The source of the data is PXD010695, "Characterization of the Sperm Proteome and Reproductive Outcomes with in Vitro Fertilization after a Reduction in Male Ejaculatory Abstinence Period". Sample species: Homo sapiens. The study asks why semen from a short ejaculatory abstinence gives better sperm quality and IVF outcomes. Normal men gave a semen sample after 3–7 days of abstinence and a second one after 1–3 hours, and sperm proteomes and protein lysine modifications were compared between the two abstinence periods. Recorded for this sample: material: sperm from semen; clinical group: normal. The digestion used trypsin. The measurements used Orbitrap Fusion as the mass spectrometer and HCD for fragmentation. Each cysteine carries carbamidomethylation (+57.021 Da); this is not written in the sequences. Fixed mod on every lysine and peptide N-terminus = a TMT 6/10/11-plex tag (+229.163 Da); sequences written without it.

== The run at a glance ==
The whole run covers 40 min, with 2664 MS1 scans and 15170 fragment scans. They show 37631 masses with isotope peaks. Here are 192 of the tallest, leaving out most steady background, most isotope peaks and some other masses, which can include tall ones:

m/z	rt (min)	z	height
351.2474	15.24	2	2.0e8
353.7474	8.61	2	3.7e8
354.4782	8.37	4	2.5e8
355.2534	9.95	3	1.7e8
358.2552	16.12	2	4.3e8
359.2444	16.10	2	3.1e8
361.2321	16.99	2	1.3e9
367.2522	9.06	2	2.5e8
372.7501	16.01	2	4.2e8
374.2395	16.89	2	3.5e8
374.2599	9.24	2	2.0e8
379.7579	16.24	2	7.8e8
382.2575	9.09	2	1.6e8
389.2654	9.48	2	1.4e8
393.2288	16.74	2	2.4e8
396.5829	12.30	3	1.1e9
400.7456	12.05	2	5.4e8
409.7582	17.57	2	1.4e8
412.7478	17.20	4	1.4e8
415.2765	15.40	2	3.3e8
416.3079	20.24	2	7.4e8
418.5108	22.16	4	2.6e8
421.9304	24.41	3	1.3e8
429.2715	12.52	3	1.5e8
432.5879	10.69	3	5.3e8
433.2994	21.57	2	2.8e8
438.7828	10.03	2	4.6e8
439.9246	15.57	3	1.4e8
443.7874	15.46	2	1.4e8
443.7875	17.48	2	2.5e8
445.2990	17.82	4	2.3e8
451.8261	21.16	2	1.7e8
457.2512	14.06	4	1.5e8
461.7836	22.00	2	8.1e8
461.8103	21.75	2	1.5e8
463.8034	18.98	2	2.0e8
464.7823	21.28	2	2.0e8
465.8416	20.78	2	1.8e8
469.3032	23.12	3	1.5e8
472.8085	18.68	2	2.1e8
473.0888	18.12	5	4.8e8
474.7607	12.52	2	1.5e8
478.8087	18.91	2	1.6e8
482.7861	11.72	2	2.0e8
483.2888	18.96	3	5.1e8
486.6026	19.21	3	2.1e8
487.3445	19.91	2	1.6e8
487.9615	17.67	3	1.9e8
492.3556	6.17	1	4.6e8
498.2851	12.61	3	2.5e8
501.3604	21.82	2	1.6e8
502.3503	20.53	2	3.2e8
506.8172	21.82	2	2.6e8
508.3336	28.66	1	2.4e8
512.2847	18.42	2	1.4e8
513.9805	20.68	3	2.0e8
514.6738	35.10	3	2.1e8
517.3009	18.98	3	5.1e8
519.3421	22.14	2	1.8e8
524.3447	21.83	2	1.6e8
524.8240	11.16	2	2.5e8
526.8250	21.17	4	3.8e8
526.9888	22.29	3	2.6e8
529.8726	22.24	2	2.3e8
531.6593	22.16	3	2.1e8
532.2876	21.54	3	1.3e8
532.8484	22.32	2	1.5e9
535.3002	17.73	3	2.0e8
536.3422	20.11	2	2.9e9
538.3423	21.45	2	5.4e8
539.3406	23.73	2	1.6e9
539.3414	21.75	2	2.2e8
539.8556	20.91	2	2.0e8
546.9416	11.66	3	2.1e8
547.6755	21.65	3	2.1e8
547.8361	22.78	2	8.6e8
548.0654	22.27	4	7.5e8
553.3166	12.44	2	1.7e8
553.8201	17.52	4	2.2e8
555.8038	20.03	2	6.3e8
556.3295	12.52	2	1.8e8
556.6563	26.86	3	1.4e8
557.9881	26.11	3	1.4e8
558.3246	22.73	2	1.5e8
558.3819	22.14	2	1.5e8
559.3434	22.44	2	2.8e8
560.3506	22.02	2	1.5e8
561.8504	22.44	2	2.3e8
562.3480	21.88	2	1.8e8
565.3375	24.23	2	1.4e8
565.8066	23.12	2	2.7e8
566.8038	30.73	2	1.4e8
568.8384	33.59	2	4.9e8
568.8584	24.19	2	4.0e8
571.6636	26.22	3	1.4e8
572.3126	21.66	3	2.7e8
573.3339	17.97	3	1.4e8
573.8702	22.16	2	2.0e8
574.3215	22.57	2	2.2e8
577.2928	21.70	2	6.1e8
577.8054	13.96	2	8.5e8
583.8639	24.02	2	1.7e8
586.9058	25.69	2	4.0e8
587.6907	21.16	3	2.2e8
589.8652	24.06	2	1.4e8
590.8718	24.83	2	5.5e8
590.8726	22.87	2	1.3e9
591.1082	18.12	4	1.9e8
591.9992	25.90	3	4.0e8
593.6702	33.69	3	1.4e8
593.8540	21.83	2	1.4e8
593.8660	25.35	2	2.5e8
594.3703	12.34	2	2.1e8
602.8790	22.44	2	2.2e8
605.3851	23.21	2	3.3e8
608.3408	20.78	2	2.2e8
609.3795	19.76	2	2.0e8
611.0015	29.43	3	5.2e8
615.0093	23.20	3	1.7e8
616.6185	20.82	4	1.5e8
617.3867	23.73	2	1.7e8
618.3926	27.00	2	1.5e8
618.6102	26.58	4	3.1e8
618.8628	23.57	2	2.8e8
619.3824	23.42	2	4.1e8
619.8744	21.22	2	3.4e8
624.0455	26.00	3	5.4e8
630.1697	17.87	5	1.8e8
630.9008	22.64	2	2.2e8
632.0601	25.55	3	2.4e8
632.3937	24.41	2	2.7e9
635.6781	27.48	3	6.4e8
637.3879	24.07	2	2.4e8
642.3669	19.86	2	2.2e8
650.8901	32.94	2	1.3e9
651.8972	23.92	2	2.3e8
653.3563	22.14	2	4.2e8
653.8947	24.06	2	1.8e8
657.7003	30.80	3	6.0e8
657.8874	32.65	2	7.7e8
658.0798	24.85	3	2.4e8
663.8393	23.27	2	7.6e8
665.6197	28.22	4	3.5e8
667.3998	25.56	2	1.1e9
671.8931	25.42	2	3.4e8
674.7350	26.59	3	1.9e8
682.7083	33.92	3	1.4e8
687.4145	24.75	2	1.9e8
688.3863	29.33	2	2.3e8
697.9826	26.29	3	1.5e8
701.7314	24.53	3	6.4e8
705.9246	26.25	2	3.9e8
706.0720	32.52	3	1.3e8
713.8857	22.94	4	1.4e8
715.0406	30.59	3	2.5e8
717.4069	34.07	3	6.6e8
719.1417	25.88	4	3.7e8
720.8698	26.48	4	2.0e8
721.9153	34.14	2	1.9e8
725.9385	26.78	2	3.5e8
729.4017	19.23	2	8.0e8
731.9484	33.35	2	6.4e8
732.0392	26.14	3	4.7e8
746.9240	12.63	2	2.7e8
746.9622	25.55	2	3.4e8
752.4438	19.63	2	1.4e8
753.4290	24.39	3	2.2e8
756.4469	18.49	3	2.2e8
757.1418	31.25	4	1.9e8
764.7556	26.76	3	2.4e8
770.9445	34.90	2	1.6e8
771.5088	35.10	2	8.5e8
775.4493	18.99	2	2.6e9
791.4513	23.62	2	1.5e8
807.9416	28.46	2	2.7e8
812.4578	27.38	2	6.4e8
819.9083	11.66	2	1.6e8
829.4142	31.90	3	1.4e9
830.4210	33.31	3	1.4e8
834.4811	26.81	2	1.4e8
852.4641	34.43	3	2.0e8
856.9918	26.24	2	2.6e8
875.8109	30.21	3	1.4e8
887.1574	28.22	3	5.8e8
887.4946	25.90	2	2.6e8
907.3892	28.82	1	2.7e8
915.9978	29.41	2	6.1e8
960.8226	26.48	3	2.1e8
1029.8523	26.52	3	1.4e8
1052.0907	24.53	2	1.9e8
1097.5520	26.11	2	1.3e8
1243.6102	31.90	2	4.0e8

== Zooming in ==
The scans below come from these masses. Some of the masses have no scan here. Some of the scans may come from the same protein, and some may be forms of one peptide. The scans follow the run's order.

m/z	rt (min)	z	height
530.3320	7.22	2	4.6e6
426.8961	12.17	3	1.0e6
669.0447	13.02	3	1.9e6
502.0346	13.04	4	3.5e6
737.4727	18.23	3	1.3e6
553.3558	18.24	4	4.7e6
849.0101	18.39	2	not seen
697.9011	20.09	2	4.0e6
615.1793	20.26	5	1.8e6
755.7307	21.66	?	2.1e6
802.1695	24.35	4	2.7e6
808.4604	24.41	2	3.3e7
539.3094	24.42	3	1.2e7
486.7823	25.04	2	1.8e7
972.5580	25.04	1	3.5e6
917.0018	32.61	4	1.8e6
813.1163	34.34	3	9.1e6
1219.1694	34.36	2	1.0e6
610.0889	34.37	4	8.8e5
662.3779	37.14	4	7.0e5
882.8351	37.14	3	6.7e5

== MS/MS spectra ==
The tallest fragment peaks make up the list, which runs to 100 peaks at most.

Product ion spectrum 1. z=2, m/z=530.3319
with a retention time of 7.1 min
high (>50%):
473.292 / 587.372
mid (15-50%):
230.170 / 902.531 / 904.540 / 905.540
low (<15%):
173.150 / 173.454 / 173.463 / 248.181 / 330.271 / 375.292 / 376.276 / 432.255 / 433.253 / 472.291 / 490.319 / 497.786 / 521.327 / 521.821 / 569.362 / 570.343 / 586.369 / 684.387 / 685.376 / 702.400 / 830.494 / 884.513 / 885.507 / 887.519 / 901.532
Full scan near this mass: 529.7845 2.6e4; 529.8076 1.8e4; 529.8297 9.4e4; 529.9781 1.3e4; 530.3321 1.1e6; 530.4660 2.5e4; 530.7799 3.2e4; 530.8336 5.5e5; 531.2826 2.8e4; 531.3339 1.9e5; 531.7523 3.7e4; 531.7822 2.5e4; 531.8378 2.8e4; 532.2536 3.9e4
Ion assignments: none made
Interpretation: unassigned

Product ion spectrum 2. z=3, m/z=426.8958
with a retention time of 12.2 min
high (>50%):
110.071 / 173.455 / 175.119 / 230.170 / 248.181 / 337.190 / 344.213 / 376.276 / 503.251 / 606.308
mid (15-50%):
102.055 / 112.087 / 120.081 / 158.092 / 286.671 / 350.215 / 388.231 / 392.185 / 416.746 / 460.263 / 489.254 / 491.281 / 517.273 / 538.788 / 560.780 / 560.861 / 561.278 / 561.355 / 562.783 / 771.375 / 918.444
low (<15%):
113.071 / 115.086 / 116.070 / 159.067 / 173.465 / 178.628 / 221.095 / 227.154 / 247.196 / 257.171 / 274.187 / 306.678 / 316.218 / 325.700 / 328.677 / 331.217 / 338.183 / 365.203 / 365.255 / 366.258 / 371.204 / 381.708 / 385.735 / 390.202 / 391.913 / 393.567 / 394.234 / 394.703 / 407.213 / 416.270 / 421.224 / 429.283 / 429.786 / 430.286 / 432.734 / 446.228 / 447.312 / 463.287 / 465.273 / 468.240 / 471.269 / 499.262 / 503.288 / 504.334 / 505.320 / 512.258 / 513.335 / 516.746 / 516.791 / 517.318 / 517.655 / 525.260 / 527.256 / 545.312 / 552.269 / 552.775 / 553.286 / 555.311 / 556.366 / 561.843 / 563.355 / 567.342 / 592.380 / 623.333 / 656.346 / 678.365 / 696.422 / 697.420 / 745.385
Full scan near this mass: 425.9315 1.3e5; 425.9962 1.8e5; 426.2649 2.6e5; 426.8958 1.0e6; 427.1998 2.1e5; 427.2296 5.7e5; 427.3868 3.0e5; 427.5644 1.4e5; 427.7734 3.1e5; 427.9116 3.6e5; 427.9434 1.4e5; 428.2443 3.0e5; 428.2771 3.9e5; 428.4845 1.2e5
Ion assignments: 175.12 is y1, 274.19 is y2, 388.23 is y3, 517.27 is y4, 337.19 is y5++, 394.70 is y6++, 468.24 is y7++, 344.21 is b1, 491.28 is b2, 606.31 is b3, 381.71 is b4++, 446.23 is b5++, 503.25 is b6++, 158.09 is y1-NH3, 371.20 is y3-NH3, 499.26 is y4-H2O, 656.35 is y5-NH3, 328.68 is y5-NH3++, 771.38 is y6-NH3, 918.44 is y7-NH3, 745.39 is b4-NH3, 316.22 is a1, 463.29 is a2, 421.22 is precursor-NH3+++, 102.06 is imm. E, 112.09 is imm. R-NH3, 120.08 is imm. F, 230.17 is cleaved tag
Interpretation: NFDRENVR, probability 99%

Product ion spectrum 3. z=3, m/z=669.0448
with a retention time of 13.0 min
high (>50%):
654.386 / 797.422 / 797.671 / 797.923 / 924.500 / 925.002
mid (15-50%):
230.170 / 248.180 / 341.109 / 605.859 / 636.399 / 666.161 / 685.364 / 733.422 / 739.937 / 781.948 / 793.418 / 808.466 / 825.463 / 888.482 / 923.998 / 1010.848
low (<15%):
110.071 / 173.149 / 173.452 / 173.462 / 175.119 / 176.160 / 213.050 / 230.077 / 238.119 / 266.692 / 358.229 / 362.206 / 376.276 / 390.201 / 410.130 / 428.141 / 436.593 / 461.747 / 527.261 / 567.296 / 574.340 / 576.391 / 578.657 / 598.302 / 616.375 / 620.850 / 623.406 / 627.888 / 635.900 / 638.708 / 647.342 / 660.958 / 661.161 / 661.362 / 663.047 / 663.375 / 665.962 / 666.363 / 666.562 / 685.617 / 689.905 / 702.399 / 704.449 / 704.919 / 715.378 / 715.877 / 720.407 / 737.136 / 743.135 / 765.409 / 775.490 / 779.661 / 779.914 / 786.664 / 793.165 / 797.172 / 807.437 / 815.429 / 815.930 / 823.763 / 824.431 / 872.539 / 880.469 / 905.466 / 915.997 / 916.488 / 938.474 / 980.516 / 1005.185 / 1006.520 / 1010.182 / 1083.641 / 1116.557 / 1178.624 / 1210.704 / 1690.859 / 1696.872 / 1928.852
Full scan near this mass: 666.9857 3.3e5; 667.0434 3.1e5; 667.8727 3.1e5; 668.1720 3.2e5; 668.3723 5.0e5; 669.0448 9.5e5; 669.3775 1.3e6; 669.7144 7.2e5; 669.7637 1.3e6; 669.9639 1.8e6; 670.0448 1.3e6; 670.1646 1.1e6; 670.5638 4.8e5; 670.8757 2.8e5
Ion assignments: 376.28 is y1, 576.39 is y3, 704.45 is y4, 775.49 is y5, 872.54 is y6, 1083.64 is y8, 739.94 is y12++, 808.47 is y13++, 390.20 is b1, 527.26 is b2, 598.30 is b3, 461.75 is b6++, 567.30 is b8++, 715.38 is b11++, 815.43 is b13++, 905.47 is b6-NH3, 1116.56 is b8-NH3, 362.21 is a1, 663.05 is precursor-H2O+++, 663.38 is precursor-NH3+++, 110.07 is imm. H, 230.17 is cleaved tag, 715.88 is b11++ iso1, 815.93 is b13++ iso1
Interpretation: CHAAPRPNPAQSLK, probability 90%

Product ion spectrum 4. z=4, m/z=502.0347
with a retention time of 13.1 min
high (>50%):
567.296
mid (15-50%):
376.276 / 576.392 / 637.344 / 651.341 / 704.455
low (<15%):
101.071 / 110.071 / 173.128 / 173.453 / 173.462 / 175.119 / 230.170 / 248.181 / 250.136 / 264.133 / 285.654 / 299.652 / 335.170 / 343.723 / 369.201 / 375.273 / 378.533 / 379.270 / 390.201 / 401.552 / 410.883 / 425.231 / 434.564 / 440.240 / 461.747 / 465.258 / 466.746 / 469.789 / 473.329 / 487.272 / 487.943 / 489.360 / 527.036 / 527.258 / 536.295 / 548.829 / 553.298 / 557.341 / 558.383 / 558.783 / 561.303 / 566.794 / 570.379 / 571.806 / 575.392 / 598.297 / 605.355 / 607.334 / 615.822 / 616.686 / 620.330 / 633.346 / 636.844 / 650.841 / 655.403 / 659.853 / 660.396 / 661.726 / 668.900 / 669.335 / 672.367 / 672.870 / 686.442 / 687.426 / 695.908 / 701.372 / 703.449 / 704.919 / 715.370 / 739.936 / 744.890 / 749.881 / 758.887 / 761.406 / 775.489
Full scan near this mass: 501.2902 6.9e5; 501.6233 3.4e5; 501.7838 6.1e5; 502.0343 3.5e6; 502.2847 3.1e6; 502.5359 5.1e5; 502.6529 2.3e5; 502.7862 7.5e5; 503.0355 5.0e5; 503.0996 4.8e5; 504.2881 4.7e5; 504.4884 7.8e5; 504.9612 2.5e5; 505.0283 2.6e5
Same neutral mass as scan 3, at another charge and at about the same time. Recurring here: scan 3's b6++, b8++, b11++, y1, y3, y4, y5 and y12++.
Ion assignments: 376.28 is y1, 489.36 is y2, 576.39 is y3, 704.46 is y4, 775.49 is y5, 668.90 is y10++, 739.94 is y12++, 390.20 is b1, 527.26 is b2, 264.13 is b2++, 598.30 is b3, 299.65 is b3++, 669.34 is b4, 335.17 is b4++, 461.75 is b6++, 567.30 is b8++, 378.53 is b8+++, 615.82 is b9++, 410.88 is b9+++, 651.34 is b10++, 434.56 is b10+++, 715.37 is b11++, 758.89 is b12++, 558.38 is y3-H2O, 686.44 is y4-H2O, 687.43 is y4-NH3, 343.72 is y4-H2O++, 695.91 is y11-NH3++, 558.78 is b8-NH3++, 749.88 is b12-H2O++, 465.26 is int PRPN, 633.35 is int PRPNPA, 101.07 is imm. Q, 110.07 is imm. H, 230.17 is cleaved tag
Interpretation: CHAAPRPNPAQSLK, probability 99%

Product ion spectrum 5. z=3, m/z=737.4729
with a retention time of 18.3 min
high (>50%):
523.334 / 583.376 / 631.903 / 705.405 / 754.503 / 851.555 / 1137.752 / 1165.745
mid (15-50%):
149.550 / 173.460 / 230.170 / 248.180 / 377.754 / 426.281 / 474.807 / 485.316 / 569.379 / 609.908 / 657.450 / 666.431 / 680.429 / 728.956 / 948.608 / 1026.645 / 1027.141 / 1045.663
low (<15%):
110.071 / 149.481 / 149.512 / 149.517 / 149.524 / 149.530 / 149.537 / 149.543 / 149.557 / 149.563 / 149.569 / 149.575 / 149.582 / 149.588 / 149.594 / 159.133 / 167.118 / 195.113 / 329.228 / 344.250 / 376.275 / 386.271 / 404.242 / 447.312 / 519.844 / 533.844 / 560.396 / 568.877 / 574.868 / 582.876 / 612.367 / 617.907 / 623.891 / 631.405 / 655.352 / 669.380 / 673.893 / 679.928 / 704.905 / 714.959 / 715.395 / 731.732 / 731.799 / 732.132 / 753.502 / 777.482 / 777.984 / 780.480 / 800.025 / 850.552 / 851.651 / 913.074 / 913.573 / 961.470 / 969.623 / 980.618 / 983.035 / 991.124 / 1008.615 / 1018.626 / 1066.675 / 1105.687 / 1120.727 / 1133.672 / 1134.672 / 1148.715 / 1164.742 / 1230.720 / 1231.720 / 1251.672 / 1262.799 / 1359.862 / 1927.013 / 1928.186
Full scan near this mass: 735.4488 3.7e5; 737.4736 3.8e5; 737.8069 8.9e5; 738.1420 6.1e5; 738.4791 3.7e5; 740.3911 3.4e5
Ion assignments: 376.28 is y1, 447.31 is y2, 560.40 is y3, 657.45 is y4, 329.23 is y4++, 754.50 is y5, 377.75 is y5++, 851.56 is y6, 426.28 is y6++, 948.61 is y7, 474.81 is y7++, 1045.66 is y8, 523.33 is y8++, 800.03 is y11++, 913.07 is y13++, 386.27 is b1, 612.37 is b3, 969.62 is b4, 485.32 is b4++, 1066.68 is b5, 533.84 is b5++, 1165.75 is b6, 583.38 is b6++, 1262.80 is b7, 631.90 is b7++, 1359.86 is b8, 680.43 is b8++, 728.96 is b9++, 777.48 is b10++, 1148.72 is b6-NH3, 574.87 is b6-NH3++, 1137.75 is a6, 731.80 is precursor-NH3+++, 167.12 is int PP-CO, 195.11 is int PP, 780.48 is int PEKPV, 230.17 is cleaved tag, 732.13 is precursor-NH3+++ iso1, 777.98 is b10++ iso1, 913.57 is y13++ iso1
Interpretation: RPEKPVPPPPPIAK, probability 99%

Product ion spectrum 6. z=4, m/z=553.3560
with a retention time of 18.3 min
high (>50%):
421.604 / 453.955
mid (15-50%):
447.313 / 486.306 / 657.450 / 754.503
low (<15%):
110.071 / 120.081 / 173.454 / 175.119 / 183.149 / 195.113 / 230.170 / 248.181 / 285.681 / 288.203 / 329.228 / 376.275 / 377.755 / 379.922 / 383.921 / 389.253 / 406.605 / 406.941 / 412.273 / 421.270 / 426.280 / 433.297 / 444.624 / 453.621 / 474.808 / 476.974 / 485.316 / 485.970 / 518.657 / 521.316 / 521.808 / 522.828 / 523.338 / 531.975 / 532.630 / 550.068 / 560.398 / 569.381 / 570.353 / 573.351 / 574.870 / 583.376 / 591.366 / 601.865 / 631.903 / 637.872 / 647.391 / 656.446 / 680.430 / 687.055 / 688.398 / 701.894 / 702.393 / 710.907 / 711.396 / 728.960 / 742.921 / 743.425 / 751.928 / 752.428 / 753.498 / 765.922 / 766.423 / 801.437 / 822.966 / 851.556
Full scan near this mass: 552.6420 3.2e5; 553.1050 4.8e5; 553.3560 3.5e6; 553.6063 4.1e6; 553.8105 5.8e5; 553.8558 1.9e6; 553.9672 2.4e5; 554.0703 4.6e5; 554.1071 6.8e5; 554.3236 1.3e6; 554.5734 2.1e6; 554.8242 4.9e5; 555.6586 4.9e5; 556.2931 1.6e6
Same neutral mass as scan 5, in a different charge state and at about the same time. Recurring here: that scan's y4, y4++, y5, y5++, y6, y6++, y7++ and y8++.
Ion assignments: 376.28 is y1, 447.31 is y2, 560.40 is y3, 657.45 is y4, 329.23 is y4++, 754.50 is y5, 377.76 is y5++, 851.56 is y6, 426.28 is y6++, 474.81 is y7++, 523.34 is y8++, 485.32 is b4++, 583.38 is b6++, 389.25 is b6+++, 631.90 is b7++, 421.60 is b7+++, 680.43 is b8++, 453.96 is b8+++, 728.96 is b9++, 486.31 is b9+++, 518.66 is b10+++, 195.11 is int PP, 230.17 is cleaved tag
Interpretation: RPEKPVPPPPPIAK, probability 99%

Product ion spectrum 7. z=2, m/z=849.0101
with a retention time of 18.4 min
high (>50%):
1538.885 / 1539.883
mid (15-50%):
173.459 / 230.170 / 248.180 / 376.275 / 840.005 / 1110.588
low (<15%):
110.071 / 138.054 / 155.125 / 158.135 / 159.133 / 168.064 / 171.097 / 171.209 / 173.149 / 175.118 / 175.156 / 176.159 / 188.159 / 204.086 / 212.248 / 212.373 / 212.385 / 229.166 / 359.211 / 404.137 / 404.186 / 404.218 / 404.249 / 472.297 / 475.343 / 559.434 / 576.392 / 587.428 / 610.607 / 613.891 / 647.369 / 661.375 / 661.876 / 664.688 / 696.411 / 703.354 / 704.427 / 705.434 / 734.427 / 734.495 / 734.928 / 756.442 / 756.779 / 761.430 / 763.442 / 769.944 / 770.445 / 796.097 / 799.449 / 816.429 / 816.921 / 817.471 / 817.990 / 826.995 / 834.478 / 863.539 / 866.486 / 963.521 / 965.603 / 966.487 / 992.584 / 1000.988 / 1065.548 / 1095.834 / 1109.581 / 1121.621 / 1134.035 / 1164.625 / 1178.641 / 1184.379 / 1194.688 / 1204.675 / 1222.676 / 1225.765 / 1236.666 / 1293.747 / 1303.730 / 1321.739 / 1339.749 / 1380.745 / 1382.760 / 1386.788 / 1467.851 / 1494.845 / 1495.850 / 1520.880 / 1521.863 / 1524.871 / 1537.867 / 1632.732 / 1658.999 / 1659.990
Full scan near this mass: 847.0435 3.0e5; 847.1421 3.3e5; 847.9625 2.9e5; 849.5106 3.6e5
Ion assignments: 376.28 is y1, 475.34 is y2, 576.39 is y3, 705.43 is y4, 834.48 is y5, 963.52 is y6, 1110.59 is y7, 587.43 is b1, 734.50 is b2, 863.54 is b3, 992.58 is b4, 1121.62 is b5, 1222.68 is b6, 1321.74 is b7, 661.38 is b7++, 1303.73 is b7-H2O, 559.43 is a1, 1293.75 is a7, 840.01 is precursor-H2O++, 230.17 is cleaved tag, 661.88 is b7++ iso1
Interpretation: KFEEETVK, probability 99%

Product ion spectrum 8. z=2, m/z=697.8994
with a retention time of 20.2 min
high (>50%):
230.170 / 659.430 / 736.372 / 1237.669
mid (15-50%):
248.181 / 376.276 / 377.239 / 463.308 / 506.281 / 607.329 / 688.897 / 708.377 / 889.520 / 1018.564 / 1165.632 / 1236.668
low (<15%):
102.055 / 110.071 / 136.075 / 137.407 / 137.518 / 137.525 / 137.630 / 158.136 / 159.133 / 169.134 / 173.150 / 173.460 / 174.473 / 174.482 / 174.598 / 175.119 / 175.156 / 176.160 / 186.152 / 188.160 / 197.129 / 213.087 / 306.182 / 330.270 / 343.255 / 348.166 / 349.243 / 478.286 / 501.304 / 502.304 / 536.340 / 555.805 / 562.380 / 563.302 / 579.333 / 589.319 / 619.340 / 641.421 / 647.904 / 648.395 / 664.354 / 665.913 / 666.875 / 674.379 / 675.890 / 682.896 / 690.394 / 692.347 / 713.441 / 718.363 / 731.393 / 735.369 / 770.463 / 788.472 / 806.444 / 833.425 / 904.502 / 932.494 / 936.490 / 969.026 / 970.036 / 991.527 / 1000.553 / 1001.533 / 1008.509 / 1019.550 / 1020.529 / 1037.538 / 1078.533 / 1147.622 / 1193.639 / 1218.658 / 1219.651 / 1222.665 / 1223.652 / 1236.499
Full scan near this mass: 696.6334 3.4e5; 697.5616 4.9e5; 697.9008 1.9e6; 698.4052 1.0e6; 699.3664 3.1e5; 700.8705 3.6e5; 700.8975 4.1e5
Ion assignments: 376.28 is y1, 463.31 is y2, 562.38 is y3, 659.43 is y4, 788.47 is y5, 889.52 is y6, 1018.56 is y7, 377.24 is b1, 506.28 is b2, 607.33 is b3, 736.37 is b4, 833.43 is b5, 932.49 is b6, 641.42 is y4-H2O, 770.46 is y5-H2O, 1000.55 is y7-H2O, 589.32 is b3-H2O, 718.36 is b4-H2O, 349.24 is a1, 478.29 is a2, 579.33 is a3, 708.38 is a4, 904.50 is a6, 688.90 is precursor-H2O++, 169.13 is int PV-CO, 197.13 is int PV, 102.06 is imm. E, 230.17 is cleaved tag
Interpretation: FETEPVSK, probability 99%

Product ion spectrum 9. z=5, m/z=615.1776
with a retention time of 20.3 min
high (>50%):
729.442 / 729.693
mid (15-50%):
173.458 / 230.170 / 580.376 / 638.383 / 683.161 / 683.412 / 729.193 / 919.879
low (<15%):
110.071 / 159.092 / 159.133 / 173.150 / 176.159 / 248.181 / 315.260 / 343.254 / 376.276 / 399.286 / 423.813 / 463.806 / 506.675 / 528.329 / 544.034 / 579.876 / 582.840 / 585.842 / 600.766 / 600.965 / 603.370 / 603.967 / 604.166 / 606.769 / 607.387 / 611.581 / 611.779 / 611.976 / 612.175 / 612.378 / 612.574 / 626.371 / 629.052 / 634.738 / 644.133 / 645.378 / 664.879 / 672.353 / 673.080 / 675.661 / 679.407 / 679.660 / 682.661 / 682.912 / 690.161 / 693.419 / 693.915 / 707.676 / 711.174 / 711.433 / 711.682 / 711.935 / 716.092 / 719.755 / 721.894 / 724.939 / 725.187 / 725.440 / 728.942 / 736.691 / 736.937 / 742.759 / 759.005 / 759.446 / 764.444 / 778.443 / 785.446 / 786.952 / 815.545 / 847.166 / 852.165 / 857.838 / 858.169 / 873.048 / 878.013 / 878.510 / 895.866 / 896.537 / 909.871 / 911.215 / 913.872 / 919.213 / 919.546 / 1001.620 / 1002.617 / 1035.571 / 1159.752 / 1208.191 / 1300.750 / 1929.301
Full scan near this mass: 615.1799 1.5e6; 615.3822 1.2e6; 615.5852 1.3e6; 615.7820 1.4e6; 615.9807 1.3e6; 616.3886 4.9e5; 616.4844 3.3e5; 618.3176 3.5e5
Ion assignments: 376.28 is y1, 423.81 is y3++, 1159.75 is y6, 580.38 is y6++, 759.01 is y7++, 815.55 is y8++, 544.03 is y8+++, 634.74 is y11+++, 673.08 is y12+++, 716.09 is y13+++, 343.25 is b1, 399.29 is b3++, 463.81 is b4++, 528.33 is b5++, 585.84 is b6++, 664.88 is b8++, 721.89 is b9++, 778.44 is b10++, 638.38 is b11+++, 742.76 is b14+++, 315.26 is a1, 611.58 is precursor-H2O^5, 611.78 is precursor-NH3^5, 230.17 is cleaved tag, 611.98 is precursor-NH3^5 iso1, 612.18 is precursor-NH3^5 iso2, 612.38 is precursor-NH3^5 iso3
Interpretation: LPKEEDSANLKPSELKK, probability 99%

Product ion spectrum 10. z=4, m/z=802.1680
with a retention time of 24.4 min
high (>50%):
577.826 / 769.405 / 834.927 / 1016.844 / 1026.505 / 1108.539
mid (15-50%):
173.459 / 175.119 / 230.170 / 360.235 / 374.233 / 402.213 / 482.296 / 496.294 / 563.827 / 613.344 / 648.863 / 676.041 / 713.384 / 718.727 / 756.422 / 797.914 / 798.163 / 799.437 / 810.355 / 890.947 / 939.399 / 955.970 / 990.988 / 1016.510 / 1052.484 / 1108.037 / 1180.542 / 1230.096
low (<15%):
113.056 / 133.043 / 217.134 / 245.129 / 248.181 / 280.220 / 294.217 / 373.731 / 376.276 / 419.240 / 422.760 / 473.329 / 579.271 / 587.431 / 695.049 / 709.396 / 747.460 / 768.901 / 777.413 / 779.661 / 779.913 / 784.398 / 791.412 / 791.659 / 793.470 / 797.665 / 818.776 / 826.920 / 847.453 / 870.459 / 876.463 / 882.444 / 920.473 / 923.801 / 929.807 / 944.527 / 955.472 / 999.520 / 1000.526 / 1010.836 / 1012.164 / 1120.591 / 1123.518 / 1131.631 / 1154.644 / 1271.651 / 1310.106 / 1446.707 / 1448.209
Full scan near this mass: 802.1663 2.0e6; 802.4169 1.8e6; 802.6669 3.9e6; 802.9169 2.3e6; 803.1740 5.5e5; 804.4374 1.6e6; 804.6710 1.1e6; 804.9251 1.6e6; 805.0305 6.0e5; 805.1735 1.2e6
Ion assignments: 175.12 is y1, 419.24 is y3, 579.27 is y4, 810.36 is y7, 939.40 is y8, 1052.48 is y9, 1123.52 is y10, 1180.54 is y11, 769.41 is y12++, 826.92 is y13++, 890.95 is y14++, 955.47 is y15++, 990.99 is y16++, 1026.51 is y17++, 1108.04 is y18++, 1230.10 is y20++, 1310.11 is y21++, 587.43 is b1, 294.22 is b1++, 747.46 is b2, 374.23 is b2++, 422.76 is b3++, 496.29 is b4++, 1154.64 is b5, 577.83 is b5++, 613.34 is b6++, 648.86 is b7++, 713.38 is b8++, 777.41 is b9++, 834.93 is b10++, 676.04 is b11+++, 695.05 is b12+++, 718.73 is b13+++, 756.42 is b14+++, 799.44 is b15+++, 847.45 is b17+++, 876.46 is b18+++, 929.81 is b19+++, 402.21 is y3-NH3, 768.90 is b9-NH3++, 797.67 is precursor-H2O++++, 797.91 is precursor-NH3++++, 217.13 is int PF-CO, 245.13 is int PF, 133.04 is imm. C(cam), 230.17 is cleaved tag, 798.16 is precursor-NH3++++ iso1, 955.97 is y15++ iso1, 1108.54 is y18++ iso1
Interpretation: KCPFYAAEQDKGALEGSSCPFR, probability 99%

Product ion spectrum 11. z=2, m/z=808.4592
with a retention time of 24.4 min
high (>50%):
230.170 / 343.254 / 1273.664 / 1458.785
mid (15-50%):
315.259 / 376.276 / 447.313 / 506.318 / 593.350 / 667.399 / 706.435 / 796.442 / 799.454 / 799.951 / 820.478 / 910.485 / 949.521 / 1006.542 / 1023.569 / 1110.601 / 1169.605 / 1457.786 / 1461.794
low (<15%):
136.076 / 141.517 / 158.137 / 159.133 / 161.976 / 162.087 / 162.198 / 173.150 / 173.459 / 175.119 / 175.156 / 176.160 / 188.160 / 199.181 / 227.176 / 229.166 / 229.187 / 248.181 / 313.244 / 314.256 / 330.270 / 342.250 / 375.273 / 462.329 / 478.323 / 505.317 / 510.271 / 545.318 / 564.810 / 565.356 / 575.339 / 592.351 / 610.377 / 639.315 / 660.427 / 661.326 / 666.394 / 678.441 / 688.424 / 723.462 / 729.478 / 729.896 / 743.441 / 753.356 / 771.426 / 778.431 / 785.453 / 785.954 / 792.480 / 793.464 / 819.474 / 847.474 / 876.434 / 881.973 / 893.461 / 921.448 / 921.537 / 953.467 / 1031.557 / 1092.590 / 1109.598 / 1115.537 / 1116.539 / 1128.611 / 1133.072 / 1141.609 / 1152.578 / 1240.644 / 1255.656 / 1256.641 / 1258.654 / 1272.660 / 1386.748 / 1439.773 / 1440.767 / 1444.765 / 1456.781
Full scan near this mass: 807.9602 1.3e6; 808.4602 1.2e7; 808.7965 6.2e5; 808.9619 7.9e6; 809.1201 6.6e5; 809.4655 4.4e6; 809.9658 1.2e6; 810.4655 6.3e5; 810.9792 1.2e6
Ion assignments: 376.28 is y1, 447.31 is y2, 610.38 is y3, 667.40 is y4, 796.44 is y5, 910.49 is y6, 1023.57 is y7, 1110.60 is y8, 1273.66 is y9, 343.25 is b1, 506.32 is b2, 593.35 is b3, 706.44 is b4, 820.48 is b5, 949.52 is b6, 1006.54 is b7, 1169.61 is b8, 1240.64 is b9, 778.43 is y5-H2O, 893.46 is y6-NH3, 1092.59 is y8-H2O, 1255.66 is y9-H2O, 1256.64 is y9-NH3, 575.34 is b3-H2O, 688.42 is b4-H2O, 1152.58 is b8-NH3, 315.26 is a1, 478.32 is a2, 565.36 is a3, 678.44 is a4, 792.48 is a5, 1141.61 is a8, 799.45 is precursor-H2O++, 799.95 is precursor-NH3++, 136.08 is imm. Y, 230.17 is cleaved tag
Interpretation: IYSLNEGYAK, probability 99%

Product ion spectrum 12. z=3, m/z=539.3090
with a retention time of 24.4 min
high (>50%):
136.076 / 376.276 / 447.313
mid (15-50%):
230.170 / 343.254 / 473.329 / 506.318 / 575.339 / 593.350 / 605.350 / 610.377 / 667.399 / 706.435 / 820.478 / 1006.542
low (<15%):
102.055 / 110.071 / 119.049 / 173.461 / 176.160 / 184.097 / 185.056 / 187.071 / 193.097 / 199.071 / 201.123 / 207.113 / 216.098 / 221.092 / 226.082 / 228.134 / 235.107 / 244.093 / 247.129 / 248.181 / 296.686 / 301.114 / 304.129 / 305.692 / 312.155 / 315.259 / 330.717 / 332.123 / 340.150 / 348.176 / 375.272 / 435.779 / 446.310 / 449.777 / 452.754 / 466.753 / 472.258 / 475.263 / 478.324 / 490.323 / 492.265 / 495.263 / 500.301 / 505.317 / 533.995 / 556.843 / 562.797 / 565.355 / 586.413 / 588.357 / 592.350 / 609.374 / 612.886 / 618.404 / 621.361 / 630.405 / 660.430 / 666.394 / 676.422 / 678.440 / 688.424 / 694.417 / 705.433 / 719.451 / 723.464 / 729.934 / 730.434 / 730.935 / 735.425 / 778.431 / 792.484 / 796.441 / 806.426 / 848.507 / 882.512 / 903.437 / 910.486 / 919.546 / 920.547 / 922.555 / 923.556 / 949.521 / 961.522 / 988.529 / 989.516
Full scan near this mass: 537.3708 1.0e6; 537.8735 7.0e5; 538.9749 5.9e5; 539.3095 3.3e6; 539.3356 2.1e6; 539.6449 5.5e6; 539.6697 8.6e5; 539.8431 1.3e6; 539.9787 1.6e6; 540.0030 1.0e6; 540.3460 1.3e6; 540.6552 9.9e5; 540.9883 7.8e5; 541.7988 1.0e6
The same neutral mass as scan 11, at another charge and at about the same time. Recurring here: that scan's b6, b7, y1, y2, y3, y4, y5 and y6.
Ion assignments: 376.28 is y1, 447.31 is y2, 610.38 is y3, 305.69 is y3++, 667.40 is y4, 796.44 is y5, 910.49 is y6, 343.25 is b1, 506.32 is b2, 593.35 is b3, 706.44 is b4, 820.48 is b5, 949.52 is b6, 1006.54 is b7, 778.43 is y5-H2O, 575.34 is b3-H2O, 688.42 is b4-H2O, 988.53 is b7-H2O, 989.52 is b7-NH3, 315.26 is a1, 478.32 is a2, 565.36 is a3, 678.44 is a4, 792.48 is a5, 187.07 is int EG, 193.10 is int GY-CO, 201.12 is int SL, 207.11 is int YA-CO, 216.10 is int NE-CO, 221.09 is int GY, 226.08 is int NE-H2O, 228.13 is int LN, 235.11 is int YA, 244.09 is int NE, 301.11 is int NEG, 102.06 is imm. E, 136.08 is imm. Y, 230.17 is cleaved tag
Interpretation: IYSLNEGYAK, probability 99%

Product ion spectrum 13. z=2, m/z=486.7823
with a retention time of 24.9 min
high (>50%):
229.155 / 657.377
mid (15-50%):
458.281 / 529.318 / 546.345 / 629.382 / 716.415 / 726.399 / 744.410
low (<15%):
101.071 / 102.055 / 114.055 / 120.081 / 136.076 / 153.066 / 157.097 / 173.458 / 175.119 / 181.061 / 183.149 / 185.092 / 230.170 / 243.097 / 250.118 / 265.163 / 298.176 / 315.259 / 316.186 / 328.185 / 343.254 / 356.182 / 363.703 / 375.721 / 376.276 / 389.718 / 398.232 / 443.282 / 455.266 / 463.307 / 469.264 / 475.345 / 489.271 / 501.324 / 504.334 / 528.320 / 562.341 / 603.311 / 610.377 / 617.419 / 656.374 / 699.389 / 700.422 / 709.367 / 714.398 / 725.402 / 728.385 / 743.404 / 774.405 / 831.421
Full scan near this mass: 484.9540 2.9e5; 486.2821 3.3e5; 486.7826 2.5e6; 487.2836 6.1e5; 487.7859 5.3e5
Ion assignments: 229.16 is y2, 316.19 is y3, 343.25 is b1, 458.28 is b2, 529.32 is b3, 657.38 is b4, 744.41 is b5, 298.18 is y3-H2O, 726.40 is b5-H2O, 315.26 is a1, 501.32 is a3, 629.38 is a4, 716.42 is a5, 157.10 is int SP-CO, 185.09 is int SP, 101.07 is imm. Q, 230.17 is cleaved tag
Interpretation: LDAQSPL, probability 98%

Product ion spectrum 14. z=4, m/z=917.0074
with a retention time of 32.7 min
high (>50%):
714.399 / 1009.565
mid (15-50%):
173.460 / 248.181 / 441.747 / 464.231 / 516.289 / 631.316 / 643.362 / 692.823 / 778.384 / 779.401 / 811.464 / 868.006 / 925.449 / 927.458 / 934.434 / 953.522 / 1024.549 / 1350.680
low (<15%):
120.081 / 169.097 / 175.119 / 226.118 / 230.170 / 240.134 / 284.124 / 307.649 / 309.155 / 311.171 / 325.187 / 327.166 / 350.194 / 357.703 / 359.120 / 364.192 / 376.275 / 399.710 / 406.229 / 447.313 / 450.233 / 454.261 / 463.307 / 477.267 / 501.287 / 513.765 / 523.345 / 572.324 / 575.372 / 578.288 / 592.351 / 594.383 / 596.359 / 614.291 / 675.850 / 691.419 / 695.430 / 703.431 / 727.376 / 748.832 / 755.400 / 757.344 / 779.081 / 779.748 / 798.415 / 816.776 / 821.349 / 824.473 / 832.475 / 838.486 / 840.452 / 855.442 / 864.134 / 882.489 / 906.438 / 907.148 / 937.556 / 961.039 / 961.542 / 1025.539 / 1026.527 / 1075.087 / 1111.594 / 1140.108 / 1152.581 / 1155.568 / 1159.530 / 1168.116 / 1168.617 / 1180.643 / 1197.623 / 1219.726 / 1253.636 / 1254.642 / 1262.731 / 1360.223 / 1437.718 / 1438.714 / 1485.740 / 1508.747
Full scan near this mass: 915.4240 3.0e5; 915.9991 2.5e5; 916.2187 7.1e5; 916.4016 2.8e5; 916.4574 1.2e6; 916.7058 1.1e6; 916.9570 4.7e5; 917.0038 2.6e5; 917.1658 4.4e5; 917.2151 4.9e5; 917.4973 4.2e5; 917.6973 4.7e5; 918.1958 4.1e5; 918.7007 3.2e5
Ion assignments: 376.28 is y1, 447.31 is y2, 575.37 is y4, 703.43 is y6, 832.48 is y7, 961.04 is b11++, 1075.09 is b13++, 755.40 is b14+++, 1168.12 is b15++, 779.08 is b15+++, 816.78 is b16+++, 840.45 is b17+++, 864.13 is b18+++, 1360.22 is b19++, 907.15 is b19+++, 230.17 is cleaved tag, 961.54 is b11++ iso1, 1168.62 is b15++ iso1
Interpretation: NKSEDSTKDDIDLDALAAEIEGAGAAK as its M+1 isotope, probability 90%

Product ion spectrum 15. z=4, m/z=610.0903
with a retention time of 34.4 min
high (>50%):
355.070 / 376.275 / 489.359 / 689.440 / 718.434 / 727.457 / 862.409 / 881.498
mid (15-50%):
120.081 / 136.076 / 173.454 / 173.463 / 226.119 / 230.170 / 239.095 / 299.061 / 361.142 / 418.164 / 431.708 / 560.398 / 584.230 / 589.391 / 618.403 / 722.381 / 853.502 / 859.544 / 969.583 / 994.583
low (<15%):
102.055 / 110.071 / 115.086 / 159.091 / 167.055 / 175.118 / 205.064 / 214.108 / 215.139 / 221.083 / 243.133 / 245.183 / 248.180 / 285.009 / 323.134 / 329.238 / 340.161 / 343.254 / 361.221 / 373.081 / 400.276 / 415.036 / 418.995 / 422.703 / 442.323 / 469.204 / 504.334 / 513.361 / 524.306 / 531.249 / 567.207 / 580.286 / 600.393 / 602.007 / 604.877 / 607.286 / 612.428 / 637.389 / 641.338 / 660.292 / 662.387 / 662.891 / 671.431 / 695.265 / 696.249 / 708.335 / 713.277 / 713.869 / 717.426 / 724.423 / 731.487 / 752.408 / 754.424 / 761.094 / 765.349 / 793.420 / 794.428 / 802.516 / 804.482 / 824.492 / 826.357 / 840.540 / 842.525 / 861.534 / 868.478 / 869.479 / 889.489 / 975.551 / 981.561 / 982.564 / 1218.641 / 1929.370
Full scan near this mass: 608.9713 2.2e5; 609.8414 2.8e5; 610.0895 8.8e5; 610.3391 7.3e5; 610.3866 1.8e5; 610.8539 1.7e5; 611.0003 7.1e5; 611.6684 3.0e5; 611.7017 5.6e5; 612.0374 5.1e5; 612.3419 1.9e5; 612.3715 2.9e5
Ion assignments: 376.28 is y1, 489.36 is y2, 245.18 is y2++, 618.40 is y3, 731.49 is y4, 975.55 is y6, 1218.64 is y8, 722.38 is y10++, 329.24 is b1, 442.32 is b2, 589.39 is b3, 718.43 is b4, 881.50 is b5, 994.58 is b6, 600.39 is y3-H2O, 842.53 is y5-H2O, 713.87 is y10-NH3++, 853.50 is a5, 340.16 is int PQN, 469.20 is int PQNE, 584.23 is int PQNED, 713.28 is int PQNEDE, 102.06 is imm. E, 120.08 is imm. F, 136.08 is imm. Y, 230.17 is cleaved tag
Interpretation: VLFEYIPQNEDELELK, probability 99%

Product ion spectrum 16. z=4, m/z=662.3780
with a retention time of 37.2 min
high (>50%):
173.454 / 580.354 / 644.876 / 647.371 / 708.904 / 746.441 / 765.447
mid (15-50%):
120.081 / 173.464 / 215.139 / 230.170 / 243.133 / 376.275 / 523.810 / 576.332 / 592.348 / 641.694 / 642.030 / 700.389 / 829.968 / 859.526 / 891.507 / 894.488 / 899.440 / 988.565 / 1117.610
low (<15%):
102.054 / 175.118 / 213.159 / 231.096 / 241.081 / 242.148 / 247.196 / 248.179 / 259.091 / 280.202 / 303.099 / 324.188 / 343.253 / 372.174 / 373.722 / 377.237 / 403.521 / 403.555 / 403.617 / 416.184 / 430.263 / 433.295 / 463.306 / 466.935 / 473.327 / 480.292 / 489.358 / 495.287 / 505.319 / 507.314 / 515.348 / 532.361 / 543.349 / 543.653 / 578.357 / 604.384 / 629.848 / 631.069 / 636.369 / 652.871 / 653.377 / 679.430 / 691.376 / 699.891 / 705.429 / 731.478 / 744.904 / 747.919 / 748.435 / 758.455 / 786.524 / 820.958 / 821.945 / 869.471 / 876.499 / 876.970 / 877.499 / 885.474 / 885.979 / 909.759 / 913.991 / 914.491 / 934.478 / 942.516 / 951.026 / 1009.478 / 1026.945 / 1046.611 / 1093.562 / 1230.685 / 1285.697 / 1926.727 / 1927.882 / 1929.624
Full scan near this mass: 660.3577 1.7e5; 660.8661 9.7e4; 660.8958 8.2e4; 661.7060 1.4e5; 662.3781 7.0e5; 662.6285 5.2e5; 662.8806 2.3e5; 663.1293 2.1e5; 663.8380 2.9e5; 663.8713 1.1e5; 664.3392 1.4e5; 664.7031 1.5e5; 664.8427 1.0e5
Ion assignments: 376.28 is y1, 480.29 is y6++, 1046.61 is y7, 523.81 is y7++, 580.35 is y8++, 644.88 is y9++, 708.90 is y10++, 765.45 is y11++, 829.97 is y12++, 894.49 is y13++, 951.03 is y14++, 377.24 is b1, 576.33 is b3, 647.37 is b4, 746.44 is b5, 859.53 is b6, 988.57 is b7, 1117.61 is b8, 1230.69 is b9, 515.35 is y2-NH3, 636.37 is y9-NH3++, 699.89 is y10-H2O++, 700.39 is y10-NH3++, 820.96 is y12-H2O++, 885.47 is y13-H2O++, 885.98 is y13-NH3++, 942.52 is y14-NH3++, 213.16 is int VL, 215.14 is int LE-CO, 231.10 is int EE-CO, 241.08 is int EE-H2O, 242.15 is int LQ, 243.13 is int LE, 259.09 is int EE, 372.17 is int LEE, 102.05 is imm. E, 120.08 is imm. F, 230.17 is cleaved tag
Interpretation: FQAAVLEELQELSNEALRK, probability 99%

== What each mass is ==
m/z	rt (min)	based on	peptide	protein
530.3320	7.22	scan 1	no label	-
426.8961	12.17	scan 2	NFDRENVR	EIF5B
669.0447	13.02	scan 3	CHAAPRPNPAQSLK	SPACDR
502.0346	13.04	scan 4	CHAAPRPNPAQSLK	SPACDR
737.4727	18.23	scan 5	RPEKPVPPPPPIAK	CD2AP
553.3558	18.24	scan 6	RPEKPVPPPPPIAK	CD2AP
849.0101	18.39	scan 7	KFEEETVK	EIF5B
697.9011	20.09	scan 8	FETEPVSK	CD2AP
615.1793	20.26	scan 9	LPKEEDSANLKPSELKK	CD2AP
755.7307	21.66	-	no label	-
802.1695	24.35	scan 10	KCPFYAAEQDKGALEGSSCPFR	HMOX2
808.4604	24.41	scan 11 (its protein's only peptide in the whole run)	IYSLNEGYAK	FBP2 (rests on one peptide)
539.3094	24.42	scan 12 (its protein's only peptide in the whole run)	IYSLNEGYAK	FBP2 (rests on one peptide)
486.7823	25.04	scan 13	LDAQSPL	SPACDR
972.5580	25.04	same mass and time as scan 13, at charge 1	LDAQSPL	SPACDR
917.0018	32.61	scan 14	NKSEDSTKDDIDLDALAAEIEGAGAAK as its M+1 isotope	EIF5B
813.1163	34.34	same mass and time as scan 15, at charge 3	VLFEYIPQNEDELELK	CD2AP
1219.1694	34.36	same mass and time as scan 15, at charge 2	VLFEYIPQNEDELELK	CD2AP
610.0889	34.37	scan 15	VLFEYIPQNEDELELK	CD2AP
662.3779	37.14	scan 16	FQAAVLEELQELSNEALRK	CAPZA3
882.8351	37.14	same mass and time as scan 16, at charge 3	FQAAVLEELQELSNEALRK	CAPZA3

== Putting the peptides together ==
- Scans 2, 7 and 14: 3 peptides of Eukaryotic translation initiation factor 5B (EIF5B, O60841). These scans cover residues 7-33, 275-282 and 687-694 of its 1220 residues.
- Scans 3, 4 and 13: 2 peptides of Sperm acrosome developmental regulator (SPACDR, Q8IZ16). These scans cover residues 186-206 of its 206 residues.
- Scans 5, 6, 8, 9 and 15: 4 peptides of CD2-associated protein (CD2AP, Q9Y5K6). These scans cover residues 115-130, 412-425, 437-444 and 521-537 of its 639 residues.